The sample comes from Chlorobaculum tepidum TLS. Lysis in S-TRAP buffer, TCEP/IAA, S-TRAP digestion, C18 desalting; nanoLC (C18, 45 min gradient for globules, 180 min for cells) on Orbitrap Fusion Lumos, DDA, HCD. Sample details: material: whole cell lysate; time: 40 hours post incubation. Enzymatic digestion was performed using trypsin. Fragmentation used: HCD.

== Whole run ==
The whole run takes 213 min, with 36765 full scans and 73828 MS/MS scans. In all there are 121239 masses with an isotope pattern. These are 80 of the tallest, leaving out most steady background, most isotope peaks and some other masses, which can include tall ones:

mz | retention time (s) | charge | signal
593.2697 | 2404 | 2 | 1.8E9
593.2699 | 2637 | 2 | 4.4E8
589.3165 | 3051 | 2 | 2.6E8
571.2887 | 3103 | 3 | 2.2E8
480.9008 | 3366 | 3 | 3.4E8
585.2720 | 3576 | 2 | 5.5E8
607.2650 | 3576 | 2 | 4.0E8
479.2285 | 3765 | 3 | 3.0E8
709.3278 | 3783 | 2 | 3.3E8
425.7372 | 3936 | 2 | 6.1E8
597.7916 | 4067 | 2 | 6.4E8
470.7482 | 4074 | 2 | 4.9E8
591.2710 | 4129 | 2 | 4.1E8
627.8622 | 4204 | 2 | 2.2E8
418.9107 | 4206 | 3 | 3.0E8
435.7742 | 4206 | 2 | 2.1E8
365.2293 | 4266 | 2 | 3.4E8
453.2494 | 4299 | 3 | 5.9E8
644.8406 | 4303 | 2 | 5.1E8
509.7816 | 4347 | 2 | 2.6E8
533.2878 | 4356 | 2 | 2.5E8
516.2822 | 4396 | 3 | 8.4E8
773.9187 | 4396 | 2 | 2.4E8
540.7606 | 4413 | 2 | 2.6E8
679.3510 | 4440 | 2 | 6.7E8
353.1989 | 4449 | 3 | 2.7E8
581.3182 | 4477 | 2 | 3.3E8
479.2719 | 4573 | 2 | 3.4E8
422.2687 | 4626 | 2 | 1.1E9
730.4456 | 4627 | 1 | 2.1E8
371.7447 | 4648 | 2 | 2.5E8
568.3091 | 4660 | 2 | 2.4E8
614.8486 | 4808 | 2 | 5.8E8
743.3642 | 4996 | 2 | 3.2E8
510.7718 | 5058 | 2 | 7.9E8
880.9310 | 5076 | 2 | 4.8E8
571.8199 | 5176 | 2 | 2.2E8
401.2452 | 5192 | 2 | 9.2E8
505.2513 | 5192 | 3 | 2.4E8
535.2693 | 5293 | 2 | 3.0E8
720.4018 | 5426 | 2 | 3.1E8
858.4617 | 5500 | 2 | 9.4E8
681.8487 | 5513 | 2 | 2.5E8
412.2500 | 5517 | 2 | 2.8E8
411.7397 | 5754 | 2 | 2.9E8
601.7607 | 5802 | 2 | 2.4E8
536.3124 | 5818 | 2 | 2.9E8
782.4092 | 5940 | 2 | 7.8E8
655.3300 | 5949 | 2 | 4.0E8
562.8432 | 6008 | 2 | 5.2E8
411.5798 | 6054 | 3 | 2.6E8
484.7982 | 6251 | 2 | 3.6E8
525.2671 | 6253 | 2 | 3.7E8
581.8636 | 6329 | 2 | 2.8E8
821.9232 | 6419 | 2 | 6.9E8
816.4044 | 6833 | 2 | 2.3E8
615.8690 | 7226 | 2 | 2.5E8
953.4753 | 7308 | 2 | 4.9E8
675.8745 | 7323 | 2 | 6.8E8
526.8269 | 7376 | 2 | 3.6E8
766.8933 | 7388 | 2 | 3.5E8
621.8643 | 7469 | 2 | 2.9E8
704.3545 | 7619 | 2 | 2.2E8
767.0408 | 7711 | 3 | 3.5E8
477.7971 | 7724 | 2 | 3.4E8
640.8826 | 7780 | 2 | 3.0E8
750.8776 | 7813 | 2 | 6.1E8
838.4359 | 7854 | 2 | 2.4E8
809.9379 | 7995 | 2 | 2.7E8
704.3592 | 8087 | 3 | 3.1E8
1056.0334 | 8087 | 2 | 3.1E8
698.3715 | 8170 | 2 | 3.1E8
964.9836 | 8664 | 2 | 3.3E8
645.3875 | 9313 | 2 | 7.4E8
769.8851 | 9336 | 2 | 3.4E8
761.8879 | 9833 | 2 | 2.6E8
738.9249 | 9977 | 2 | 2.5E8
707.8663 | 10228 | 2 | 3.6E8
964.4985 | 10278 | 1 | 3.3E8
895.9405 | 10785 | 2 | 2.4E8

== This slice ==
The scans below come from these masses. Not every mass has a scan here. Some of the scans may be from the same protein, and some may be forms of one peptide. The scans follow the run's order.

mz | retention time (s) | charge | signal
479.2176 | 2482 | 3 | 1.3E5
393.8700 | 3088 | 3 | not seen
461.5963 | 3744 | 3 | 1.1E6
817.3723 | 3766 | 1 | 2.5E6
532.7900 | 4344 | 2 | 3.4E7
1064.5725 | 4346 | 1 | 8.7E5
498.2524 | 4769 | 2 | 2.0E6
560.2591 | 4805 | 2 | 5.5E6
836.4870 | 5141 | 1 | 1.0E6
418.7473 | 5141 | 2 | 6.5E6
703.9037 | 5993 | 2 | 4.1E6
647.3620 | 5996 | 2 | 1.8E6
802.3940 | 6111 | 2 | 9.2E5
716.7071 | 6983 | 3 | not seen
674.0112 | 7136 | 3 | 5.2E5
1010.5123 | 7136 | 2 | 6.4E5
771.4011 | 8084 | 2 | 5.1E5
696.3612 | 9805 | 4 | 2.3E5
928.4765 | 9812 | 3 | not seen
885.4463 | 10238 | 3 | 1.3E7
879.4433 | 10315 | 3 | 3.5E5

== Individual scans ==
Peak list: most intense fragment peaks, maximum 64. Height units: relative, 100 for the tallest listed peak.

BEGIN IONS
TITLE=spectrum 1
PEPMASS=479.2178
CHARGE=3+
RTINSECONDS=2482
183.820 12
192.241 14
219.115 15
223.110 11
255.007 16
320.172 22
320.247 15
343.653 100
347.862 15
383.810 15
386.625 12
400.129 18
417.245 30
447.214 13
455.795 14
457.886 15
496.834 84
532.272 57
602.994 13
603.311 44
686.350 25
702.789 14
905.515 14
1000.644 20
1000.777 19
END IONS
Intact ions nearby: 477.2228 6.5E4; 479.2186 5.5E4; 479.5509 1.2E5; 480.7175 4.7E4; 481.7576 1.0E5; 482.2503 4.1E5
Assignments: 343.653 -> b5++ | 532.272 -> y4 | 603.311 -> y5 | 417.245 -> y3 | 686.350 -> y6-CH4SO | 320.172 -> b2 | 457.886 -> prec-CH4SO+++
First choice: YRHNDM[+15.9949]ADLER (near certain)
Source protein: 8-amino-7-oxononanoate synthase (bioF-1, Q8KB43)

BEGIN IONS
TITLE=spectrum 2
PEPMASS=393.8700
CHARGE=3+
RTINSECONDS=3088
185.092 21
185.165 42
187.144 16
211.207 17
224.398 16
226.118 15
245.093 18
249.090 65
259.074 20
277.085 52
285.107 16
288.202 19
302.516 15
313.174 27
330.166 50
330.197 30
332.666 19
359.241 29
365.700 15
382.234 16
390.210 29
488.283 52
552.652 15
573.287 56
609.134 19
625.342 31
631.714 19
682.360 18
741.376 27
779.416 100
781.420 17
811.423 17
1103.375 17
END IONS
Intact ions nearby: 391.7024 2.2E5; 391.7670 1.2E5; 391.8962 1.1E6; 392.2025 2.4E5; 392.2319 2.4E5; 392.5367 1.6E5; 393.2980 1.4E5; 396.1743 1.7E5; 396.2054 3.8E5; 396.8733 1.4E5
Assignments: 779.416 -> y7 | 488.283 -> y4 | 625.342 -> y5 | 390.210 -> y7++ | 359.241 -> y3 | 313.174 -> y5++ | 288.202 -> y2 | 682.360 -> y6
First choice: PGVM[+15.9949]PGHEALR (very likely); P[+15.9949]GVMPGHEALR (long shot)
Source protein: 8-amino-7-oxononanoate synthase (bioF-1, Q8KB43)

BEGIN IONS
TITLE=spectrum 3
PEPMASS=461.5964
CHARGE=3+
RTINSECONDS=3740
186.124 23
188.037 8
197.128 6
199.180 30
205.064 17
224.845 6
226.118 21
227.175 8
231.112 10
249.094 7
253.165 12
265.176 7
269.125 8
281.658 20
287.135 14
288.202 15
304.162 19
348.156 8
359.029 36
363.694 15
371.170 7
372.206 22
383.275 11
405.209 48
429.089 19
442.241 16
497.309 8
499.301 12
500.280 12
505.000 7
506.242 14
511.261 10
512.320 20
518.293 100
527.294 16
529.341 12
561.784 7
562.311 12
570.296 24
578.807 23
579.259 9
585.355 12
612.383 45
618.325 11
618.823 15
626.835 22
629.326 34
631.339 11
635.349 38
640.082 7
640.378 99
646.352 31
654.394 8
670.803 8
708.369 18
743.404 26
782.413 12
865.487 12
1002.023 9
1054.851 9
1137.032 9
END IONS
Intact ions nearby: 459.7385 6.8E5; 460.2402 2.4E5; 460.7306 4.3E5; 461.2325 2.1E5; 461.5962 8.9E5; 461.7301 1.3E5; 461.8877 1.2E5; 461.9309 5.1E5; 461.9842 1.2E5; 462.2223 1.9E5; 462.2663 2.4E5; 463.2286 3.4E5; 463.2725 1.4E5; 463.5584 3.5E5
Assignments: 518.293 -> y4 | 640.378 -> b5 | 405.209 -> y3 | 612.383 -> a5 | 635.349 -> y10++ | 629.326 -> y5-NH3 | 646.352 -> y5 | 199.180 -> a2 | 743.404 -> y6 | 570.296 -> y9-NH3++ | 578.807 -> y9++ | 626.835 -> y10-NH3++ | 372.206 -> y6++ | 226.118 -> int QP | 512.320 -> b4 | 304.162 -> y2 | 527.294 -> int IREQ | 363.694 -> y6-NH3++ | 287.135 -> y2-NH3 | 500.280 -> y4-H2O | 865.487 -> b7 | 383.275 -> b3 | 511.261 -> int REQP | 227.175 -> b2
First choice: IIREQPQLTER (near certain)
Source protein: 8-amino-7-oxononanoate synthase (bioF-1, Q8KB43)

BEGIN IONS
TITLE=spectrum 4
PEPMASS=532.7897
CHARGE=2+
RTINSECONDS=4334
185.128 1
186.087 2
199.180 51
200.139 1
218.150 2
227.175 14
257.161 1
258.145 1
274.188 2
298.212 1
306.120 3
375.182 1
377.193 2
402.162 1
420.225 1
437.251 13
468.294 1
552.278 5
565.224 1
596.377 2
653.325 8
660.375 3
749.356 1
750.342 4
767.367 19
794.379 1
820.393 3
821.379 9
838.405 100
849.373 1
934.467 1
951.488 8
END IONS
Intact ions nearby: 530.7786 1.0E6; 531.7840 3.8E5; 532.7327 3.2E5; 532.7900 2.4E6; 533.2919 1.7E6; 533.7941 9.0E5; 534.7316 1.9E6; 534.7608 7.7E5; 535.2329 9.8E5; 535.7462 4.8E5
Assignments: 838.405 -> y7 | 199.180 -> a2 | 767.367 -> y6 | 227.175 -> b2 | 437.251 -> y3 | 821.379 -> y7-NH3 | 653.325 -> y5 | 951.488 -> y8 | 552.278 -> y4 | 750.342 -> y6-NH3 | 820.393 -> y7-H2O | 274.188 -> y2 | 186.087 -> int AN | 934.467 -> y8-NH3 | 375.182 -> y6-H2O++ | 257.161 -> y2-NH3 | 185.128 -> int IA | 420.225 -> y3-NH3 | 298.212 -> b3 | 402.162 -> int ANTD | 749.356 -> y6-H2O
First choice: LIANTDYVR (near certain)
Source protein: 8-amino-7-oxononanoate synthase (bioF-1, Q8KB43)

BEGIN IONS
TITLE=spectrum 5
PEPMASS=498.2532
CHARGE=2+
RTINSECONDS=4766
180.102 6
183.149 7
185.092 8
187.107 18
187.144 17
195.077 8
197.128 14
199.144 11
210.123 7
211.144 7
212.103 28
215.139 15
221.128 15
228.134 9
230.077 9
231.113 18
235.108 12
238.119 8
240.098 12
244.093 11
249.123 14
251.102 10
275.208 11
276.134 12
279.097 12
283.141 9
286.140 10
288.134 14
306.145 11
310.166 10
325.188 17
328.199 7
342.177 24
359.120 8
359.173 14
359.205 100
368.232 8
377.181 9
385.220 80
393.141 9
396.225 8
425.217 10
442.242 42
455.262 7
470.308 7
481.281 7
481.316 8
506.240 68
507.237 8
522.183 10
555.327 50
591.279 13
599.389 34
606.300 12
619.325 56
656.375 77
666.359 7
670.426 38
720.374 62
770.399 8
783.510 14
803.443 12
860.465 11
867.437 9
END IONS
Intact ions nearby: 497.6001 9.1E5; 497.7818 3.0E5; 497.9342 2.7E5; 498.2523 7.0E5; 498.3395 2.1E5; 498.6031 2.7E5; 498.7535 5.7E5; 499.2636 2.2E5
Assignments: 359.205 -> y3 | 656.375 -> y6-CH4SO | 506.240 -> y4 | 720.374 -> y6 | 619.325 -> y5 | 555.327 -> y5-CH4SO | 442.242 -> y4-CH4SO | 342.177 -> y3-NH3 | 359.173 -> b4-H2O | 288.134 -> int GFT-H2O | 803.443 -> y7-CH4SO | 276.134 -> b3 | 306.145 -> int GFT | 860.465 -> y8-CH4SO | 310.166 -> y5++ | 425.217 -> y7-H2O++ | 377.181 -> b4 | 867.437 -> y7
First choice: AGFTLM[+15.9949]PSR (near certain)
Source protein: 8-amino-7-oxononanoate synthase (bioF-1, Q8KB43)

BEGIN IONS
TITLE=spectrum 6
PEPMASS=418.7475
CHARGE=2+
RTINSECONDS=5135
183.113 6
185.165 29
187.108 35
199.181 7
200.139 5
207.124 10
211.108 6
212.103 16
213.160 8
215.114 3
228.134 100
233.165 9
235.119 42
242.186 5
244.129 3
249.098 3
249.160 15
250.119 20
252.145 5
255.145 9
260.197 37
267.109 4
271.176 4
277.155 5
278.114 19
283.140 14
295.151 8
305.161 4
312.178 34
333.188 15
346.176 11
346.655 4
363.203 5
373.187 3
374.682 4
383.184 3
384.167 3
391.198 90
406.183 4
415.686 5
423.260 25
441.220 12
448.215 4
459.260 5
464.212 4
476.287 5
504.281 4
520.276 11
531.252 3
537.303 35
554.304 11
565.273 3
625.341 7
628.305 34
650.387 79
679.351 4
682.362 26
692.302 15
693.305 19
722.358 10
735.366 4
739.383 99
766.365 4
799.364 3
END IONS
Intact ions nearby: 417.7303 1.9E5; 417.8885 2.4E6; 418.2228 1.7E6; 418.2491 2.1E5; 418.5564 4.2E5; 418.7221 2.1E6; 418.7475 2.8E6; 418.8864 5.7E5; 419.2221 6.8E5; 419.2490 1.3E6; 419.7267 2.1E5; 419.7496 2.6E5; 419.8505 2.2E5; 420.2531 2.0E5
Assignments: 391.198 -> int INY | 650.387 -> y5 | 260.197 -> y2 | 187.108 -> b2 | 537.303 -> y4 | 423.260 -> y3 | 520.276 -> y4-NH3 | 242.186 -> y2-H2O | 504.281 -> int INYI
First choice: SVINYIK (very likely)
Source protein: 8-amino-7-oxononanoate synthase (bioF-1, Q8KB43)

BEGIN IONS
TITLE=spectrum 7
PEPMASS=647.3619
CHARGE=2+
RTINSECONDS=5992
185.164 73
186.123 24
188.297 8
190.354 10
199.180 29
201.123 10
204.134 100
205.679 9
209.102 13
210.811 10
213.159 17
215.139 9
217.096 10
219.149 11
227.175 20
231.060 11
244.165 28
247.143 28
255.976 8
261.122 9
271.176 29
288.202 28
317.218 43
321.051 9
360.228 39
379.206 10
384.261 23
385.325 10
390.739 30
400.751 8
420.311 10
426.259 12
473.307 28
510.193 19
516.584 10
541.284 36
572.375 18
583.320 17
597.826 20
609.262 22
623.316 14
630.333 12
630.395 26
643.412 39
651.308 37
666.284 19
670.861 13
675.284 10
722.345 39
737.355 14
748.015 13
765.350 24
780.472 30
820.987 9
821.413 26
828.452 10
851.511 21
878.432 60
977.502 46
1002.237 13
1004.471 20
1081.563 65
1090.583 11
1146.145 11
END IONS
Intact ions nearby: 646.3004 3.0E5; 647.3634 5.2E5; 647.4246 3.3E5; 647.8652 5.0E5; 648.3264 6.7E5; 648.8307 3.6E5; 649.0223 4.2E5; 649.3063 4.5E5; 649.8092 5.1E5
Assignments: 204.134 -> y2 | 185.164 -> a2 | 1081.563 -> y11 | 878.432 -> b9 | 977.502 -> b10 | 317.218 -> y3 | 722.345 -> b7 | 643.412 -> y7 | 651.308 -> b6 | 541.284 -> y11++ | 390.739 -> y8++ | 780.472 -> y8 | 473.307 -> y5 | 821.413 -> b8 | 186.123 -> y2-H2O | 851.511 -> y9 | 597.826 -> y12++ | 572.375 -> y6 | 213.159 -> b2 | 623.316 -> a6 | 209.102 -> int AH | 426.259 -> y9++ | 231.060 -> int DD | 1090.583 -> b11 | 379.206 -> int AHAV
First choice: VIDDAHAVGVIGK (near certain)
Source protein: 8-amino-7-oxononanoate synthase (bioF-1, Q8KB43)

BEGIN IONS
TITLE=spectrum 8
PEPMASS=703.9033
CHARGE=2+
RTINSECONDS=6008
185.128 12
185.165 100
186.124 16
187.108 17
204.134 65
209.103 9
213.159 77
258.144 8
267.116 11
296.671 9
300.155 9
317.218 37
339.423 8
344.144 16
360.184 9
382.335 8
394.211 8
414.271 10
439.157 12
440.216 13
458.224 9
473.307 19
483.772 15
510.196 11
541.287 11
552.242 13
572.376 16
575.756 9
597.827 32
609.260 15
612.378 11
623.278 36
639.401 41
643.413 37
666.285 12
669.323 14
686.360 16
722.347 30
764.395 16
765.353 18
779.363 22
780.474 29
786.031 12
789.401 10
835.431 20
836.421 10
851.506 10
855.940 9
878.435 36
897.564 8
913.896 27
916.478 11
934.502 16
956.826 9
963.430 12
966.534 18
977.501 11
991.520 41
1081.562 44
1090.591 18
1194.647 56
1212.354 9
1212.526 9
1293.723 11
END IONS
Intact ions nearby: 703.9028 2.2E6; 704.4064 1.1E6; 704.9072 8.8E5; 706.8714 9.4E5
Relative to scan 7, the neutral mass is about 113.08 Da heavier. Recurring here: scan 7's y5, y6, y7, y8, y9, y11, y11++ and y12++. Moved by the same mass: scan 7's b6 to 764.395 (b7 here), b7 to 835.431 (b8 here), b8 to 934.502 (b9 here), b9 to 991.520 (b10 here), b10 to 1090.591 (b11 here).
Assignments: 185.165 -> a2 | 213.159 -> b2 | 204.134 -> y2 | 1194.647 -> y12 | 1081.562 -> y11 | 991.520 -> b10 | 317.218 -> y3 | 643.413 -> y7 | 597.827 -> y12++ | 780.474 -> y8 | 835.431 -> b8 | 473.307 -> y5 | 966.534 -> y10 | 1090.591 -> b11 | 187.108 -> y2-NH3 | 572.376 -> y6 | 764.395 -> b7 | 934.502 -> b9 | 186.124 -> y2-H2O | 344.144 -> int IDD | 483.772 -> y10++ | 439.157 -> int DDAH | 541.287 -> y11++ | 1293.723 -> y13 | 851.506 -> y9 | 209.103 -> int AH
First choice: IVIDDAHAVGVIGK (near certain)
Source protein: 8-amino-7-oxononanoate synthase (bioF-1, Q8KB43)

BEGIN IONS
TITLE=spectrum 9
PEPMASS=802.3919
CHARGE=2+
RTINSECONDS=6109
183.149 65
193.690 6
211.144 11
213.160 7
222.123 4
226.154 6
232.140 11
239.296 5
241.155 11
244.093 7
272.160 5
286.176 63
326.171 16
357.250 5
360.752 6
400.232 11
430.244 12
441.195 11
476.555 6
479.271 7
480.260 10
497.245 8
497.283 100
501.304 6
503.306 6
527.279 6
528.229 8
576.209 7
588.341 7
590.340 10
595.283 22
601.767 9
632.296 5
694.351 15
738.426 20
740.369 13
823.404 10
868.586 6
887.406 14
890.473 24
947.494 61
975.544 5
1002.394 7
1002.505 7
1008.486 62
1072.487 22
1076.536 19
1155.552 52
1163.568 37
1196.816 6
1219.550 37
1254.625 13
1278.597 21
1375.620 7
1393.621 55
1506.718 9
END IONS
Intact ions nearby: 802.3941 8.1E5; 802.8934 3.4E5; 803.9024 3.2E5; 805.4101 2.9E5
Assignments: 183.149 -> a2 | 286.176 -> int VVS | 947.494 -> y9 | 1393.621 -> y13 | 1163.568 -> y11 | 890.473 -> y8 | 595.283 -> y5 | 1278.597 -> y12 | 1076.536 -> y10 | 326.171 -> b3 | 694.351 -> y6 | 441.195 -> b4 | 211.144 -> b2 | 232.140 -> y2 | 1506.718 -> y14 | 528.229 -> b5 | 1375.620 -> y13-H2O
First choice: PIDDSEGPVVSFEGR (very likely)
Source protein: 8-amino-7-oxononanoate synthase (bioF-1, Q8KB43)

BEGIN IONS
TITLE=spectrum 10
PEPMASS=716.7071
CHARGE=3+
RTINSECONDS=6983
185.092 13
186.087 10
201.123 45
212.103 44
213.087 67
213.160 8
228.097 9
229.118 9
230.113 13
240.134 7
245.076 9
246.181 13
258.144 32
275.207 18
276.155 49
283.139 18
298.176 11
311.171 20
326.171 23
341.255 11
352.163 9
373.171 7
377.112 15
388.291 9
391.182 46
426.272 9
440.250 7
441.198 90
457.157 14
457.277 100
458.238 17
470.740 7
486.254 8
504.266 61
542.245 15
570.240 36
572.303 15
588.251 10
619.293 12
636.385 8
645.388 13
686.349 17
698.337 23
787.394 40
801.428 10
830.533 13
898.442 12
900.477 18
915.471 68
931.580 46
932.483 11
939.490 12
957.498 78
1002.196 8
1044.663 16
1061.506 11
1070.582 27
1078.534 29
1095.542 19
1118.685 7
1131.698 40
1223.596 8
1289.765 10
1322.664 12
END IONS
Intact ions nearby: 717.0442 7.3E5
Assignments: 457.277 -> y4 | 957.498 -> y9 | 915.471 -> b9 | 787.394 -> y7 | 1078.534 -> b10 | 1070.582 -> y10 | 311.171 -> int PNV | 900.477 -> y8 | 686.349 -> y6 | 458.238 -> b9++ | 572.303 -> y5 | 246.181 -> y2 | 939.490 -> y9-H2O | 898.442 -> b9-NH3 | 1061.506 -> b10-NH3 | 341.255 -> b3 | 801.428 -> b8 | 470.740 -> y9-NH3++ | 440.250 -> y4-NH3
First choice: KLVMAGSNNYLGLTNDPNVK (near certain)
Source protein: 8-amino-7-oxononanoate synthase (bioF-1, Q8KB43)
Apparently also in the isolation window: DLSESFM[+15.9949]VQYDDAASIGKR, charge 3, m/z 716.67; its peaks: 229.118 -> b2 | 932.483 -> y9 | 1095.542 -> y10 | 1223.596 -> y11 | 1322.664 -> y12

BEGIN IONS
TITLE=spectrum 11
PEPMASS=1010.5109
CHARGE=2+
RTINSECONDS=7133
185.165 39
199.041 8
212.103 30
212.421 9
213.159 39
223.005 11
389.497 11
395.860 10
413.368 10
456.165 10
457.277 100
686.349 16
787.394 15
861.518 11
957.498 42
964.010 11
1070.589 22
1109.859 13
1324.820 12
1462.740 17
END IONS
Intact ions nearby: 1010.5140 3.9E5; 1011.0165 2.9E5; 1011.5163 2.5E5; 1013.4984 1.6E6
Against scan 10, the neutral mass is about 128.09 Da lighter. Recurring here: that scan's y4, y6, y7, y9 and y10. Moved by the same mass: scan 10's b3 to 213.159 (b2 here).
Assignments: 457.277 -> y4 | 957.498 -> y9 | 213.159 -> b2 | 185.165 -> a2 | 212.103 -> int PN | 1070.589 -> y10 | 686.349 -> y6 | 787.394 -> y7
First choice: LVMAGSNNYLGLTNDPNVK (very likely)
Source protein: 8-amino-7-oxononanoate synthase (bioF-1, Q8KB43)

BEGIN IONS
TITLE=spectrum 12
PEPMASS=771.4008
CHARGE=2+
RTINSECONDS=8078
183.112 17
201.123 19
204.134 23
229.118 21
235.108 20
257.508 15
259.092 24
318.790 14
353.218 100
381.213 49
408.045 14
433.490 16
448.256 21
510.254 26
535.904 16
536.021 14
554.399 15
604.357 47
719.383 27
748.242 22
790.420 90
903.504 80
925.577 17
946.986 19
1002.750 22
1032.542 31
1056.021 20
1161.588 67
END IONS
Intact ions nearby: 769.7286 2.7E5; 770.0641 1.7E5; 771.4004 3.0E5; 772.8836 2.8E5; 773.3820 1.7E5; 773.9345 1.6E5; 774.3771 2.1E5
Assignments: 353.218 -> a4 | 790.420 -> y7 | 903.504 -> y8 | 1161.588 -> y10 | 381.213 -> b4 | 604.357 -> y5 | 1032.542 -> y9 | 719.383 -> y6 | 510.254 -> b5 | 259.092 -> int EE | 204.134 -> y2 | 229.118 -> int VE | 448.256 -> y4 | 201.123 -> int VE-CO
First choice: [-17.0265]-QLGVEELADRPFGK (near certain)
Source protein: ABC transporter, ATP-binding protein (CT0753, Q8KED6)

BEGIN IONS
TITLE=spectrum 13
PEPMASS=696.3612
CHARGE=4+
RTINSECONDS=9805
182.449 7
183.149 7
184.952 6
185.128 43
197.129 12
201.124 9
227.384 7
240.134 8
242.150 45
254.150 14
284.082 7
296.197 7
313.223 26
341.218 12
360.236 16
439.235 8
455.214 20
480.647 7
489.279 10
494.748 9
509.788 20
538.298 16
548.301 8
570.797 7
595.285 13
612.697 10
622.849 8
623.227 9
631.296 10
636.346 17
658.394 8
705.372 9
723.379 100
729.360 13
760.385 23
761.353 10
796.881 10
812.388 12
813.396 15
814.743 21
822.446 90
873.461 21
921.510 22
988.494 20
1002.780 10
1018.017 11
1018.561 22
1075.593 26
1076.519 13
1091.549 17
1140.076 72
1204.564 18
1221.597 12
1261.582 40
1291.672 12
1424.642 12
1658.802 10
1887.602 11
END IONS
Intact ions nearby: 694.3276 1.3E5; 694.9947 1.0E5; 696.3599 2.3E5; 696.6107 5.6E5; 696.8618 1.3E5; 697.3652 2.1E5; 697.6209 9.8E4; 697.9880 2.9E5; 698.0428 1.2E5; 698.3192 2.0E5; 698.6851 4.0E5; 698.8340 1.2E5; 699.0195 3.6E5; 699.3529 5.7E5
Assignments: 723.379 -> y6 | 822.446 -> y7 | 1140.076 -> y20++ | 242.150 -> b3 | 185.128 -> b2 | 313.223 -> a4 | 1075.593 -> y10 | 760.385 -> y20+++ | 1018.561 -> y9 | 921.510 -> y8 | 814.743 -> y21+++ | 509.788 -> y9++ | 1091.549 -> y19++ | 636.346 -> y5 | 538.298 -> y10++ | 360.236 -> y3 | 254.150 -> int GPV | 341.218 -> b4 | 1221.597 -> y21++ | 197.129 -> int PV | 1291.672 -> y12 | 1018.017 -> y18++ | 489.279 -> y4 | 705.372 -> y6-H2O | 622.849 -> b11-NH3++ | 548.301 -> int PFFR | 296.197 -> int PVV
First choice: ALGVYPFFRPIDDSEGPVVSFEGRK (near certain)
Source protein: 8-amino-7-oxononanoate synthase (bioF-1, Q8KB43)

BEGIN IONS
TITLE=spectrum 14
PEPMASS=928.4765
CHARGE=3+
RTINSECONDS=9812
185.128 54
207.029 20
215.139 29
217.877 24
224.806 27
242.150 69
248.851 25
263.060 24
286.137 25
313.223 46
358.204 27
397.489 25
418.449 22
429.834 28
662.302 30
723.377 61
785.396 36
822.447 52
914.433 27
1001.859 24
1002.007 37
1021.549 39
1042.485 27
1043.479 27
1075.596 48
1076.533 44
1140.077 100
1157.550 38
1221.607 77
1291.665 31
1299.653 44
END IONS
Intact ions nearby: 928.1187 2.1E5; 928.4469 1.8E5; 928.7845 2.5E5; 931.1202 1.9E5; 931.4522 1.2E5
Assignments: 1140.077 -> y20++ | 1221.607 -> y21++ | 242.150 -> b3 | 723.377 -> y6 | 185.128 -> b2 | 822.447 -> y7 | 1075.596 -> y10 | 1299.653 -> y23++ | 1291.665 -> y12
First choice: ALGVYPFFRPIDDSEGPVVSFEGRK via the M+1 peak (very likely)
Source protein: 8-amino-7-oxononanoate synthase (bioF-1, Q8KB43)

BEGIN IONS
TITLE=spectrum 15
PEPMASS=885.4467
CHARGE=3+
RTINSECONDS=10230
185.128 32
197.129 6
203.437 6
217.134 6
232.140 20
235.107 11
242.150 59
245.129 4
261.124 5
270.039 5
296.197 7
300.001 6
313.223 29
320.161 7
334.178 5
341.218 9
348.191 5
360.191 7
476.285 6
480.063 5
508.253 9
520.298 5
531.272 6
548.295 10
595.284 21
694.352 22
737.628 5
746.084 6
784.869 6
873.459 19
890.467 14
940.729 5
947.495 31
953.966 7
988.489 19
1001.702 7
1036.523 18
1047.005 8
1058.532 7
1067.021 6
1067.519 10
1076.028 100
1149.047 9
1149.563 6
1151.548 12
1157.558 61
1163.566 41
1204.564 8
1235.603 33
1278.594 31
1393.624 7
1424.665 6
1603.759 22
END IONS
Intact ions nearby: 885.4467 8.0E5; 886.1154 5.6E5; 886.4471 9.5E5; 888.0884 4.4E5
Relative to scan 13, this peptide measures about 128.10 Da lighter. The peaks in common include scan 13's b2, b3 and b4. Moved by the same mass: that scan's y3 to 232.140 (y2 here), y5 to 508.253 (y4 here), y6 to 595.284 (y5 here), y7 to 694.352 (y6 here), y9 to 890.467 (y8 here).
Assignments: 1076.028 -> y19++ | 1157.558 -> y20++ | 242.150 -> b3 | 1163.566 -> y11 | 1235.603 -> y22++ | 185.128 -> b2 | 947.495 -> y9 | 1278.594 -> y12 | 313.223 -> a4 | 1603.759 -> y15 | 694.352 -> y6 | 595.284 -> y5 | 232.140 -> y2 | 890.467 -> y8 | 235.107 -> int SF | 548.295 -> int PFFR | 1067.519 -> y19-NH3++ | 341.218 -> b4 | 508.253 -> y4 | 1149.047 -> y20-NH3++ | 296.197 -> int PVV | 953.966 -> y17++ | 1393.624 -> y13 | 320.161 -> int GVY | 360.191 -> int VYP | 1058.532 -> y10-H2O | 217.134 -> int PF-CO | 1067.021 -> y19-H2O++ | 197.129 -> int PV | 334.178 -> int VSF | 261.124 -> int YP | 245.129 -> int PF
First choice: ALGVYPFFRPIDDSEGPVVSFEGR (near certain)
Source protein: 8-amino-7-oxononanoate synthase (bioF-1, Q8KB43)

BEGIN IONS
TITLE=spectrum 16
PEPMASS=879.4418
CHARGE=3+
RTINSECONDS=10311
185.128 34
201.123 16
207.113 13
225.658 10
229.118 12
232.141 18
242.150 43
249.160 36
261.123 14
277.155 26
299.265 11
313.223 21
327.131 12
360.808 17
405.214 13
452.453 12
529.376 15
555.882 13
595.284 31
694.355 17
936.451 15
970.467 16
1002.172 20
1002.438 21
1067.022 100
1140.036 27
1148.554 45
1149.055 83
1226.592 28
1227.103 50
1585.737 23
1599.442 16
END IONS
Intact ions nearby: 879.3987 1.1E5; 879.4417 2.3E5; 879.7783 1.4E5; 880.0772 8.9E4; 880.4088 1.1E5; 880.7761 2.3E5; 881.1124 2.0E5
Assignments: 1067.022 -> y19++ | 1149.055 -> y20++ 13C | 1227.103 -> y22++ 13C | 1148.554 -> y20++ | 242.150 -> b3 | 185.128 -> b2 | 595.284 -> y5 | 1226.592 -> y22++ | 1140.036 -> y20-NH3++ | 1585.737 -> y15 | 232.141 -> y2 | 694.355 -> y6 | 936.451 -> y17-NH3++ | 261.123 -> int YP
First choice: ALGVYPFFRPID[-18.0106]DSEGPVVSFEGR (long shot); ALGVYPFFRPIDD[-18.0106]SEGPVVSFEGR (long shot); ALGVYPFFRPIDDS[-18.0106]EGPVVSFEGR (long shot); ALGVYPFFRPIDDSE[-18.0106]GPVVSFEGR (long shot)
Source protein: 8-amino-7-oxononanoate synthase (bioF-1, Q8KB43), if the peptide is right

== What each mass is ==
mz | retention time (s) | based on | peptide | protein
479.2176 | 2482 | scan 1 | YRHNDM[+15.9949]ADLER | bioF-1
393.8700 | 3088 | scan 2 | PGVM[+15.9949]PGHEALR (site uncertain) | bioF-1
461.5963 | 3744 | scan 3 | IIREQPQLTER | bioF-1
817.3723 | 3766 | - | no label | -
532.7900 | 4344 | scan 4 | LIANTDYVR | bioF-1
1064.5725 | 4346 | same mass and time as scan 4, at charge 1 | LIANTDYVR | bioF-1
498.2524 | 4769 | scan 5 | AGFTLM[+15.9949]PSR | bioF-1
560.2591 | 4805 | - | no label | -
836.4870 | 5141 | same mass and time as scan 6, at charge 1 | SVINYIK | bioF-1
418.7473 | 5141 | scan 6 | SVINYIK | bioF-1
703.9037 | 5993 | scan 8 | IVIDDAHAVGVIGK | bioF-1
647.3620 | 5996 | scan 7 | VIDDAHAVGVIGK | bioF-1
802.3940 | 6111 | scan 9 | PIDDSEGPVVSFEGR | bioF-1
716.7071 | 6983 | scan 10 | KLVMAGSNNYLGLTNDPNVK | bioF-1
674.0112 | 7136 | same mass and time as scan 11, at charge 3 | LVMAGSNNYLGLTNDPNVK | bioF-1
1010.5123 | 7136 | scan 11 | LVMAGSNNYLGLTNDPNVK | bioF-1
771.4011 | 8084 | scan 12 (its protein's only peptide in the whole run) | [-17.0265]-QLGVEELADRPFGK | ABC transporter, ATP-binding protein (Q8KED6) (rests on one peptide)
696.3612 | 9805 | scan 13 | ALGVYPFFRPIDDSEGPVVSFEGRK | bioF-1
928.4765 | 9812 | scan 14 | ALGVYPFFRPIDDSEGPVVSFEGRK via the M+1 peak | bioF-1
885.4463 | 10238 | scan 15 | ALGVYPFFRPIDDSEGPVVSFEGR | bioF-1
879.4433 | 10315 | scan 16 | ALGVYPFFRPID[-18.0106]DSEGPVVSFEGR (only a guess) | bioF-1, if the peptide is right

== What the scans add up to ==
- Scans 1, 2, 3, 4, 5, 6, 7, 8, 9, 10, 11, 13, 14 and 15: 13 peptides of 8-amino-7-oxononanoate synthase (bioF-1, Q8KB43). These scans cover residues 34-77, 171-181, 223-236, 274-280, 306-325, 331-339 and 373-383 of its 412 residues. Scan 16 may belong here too.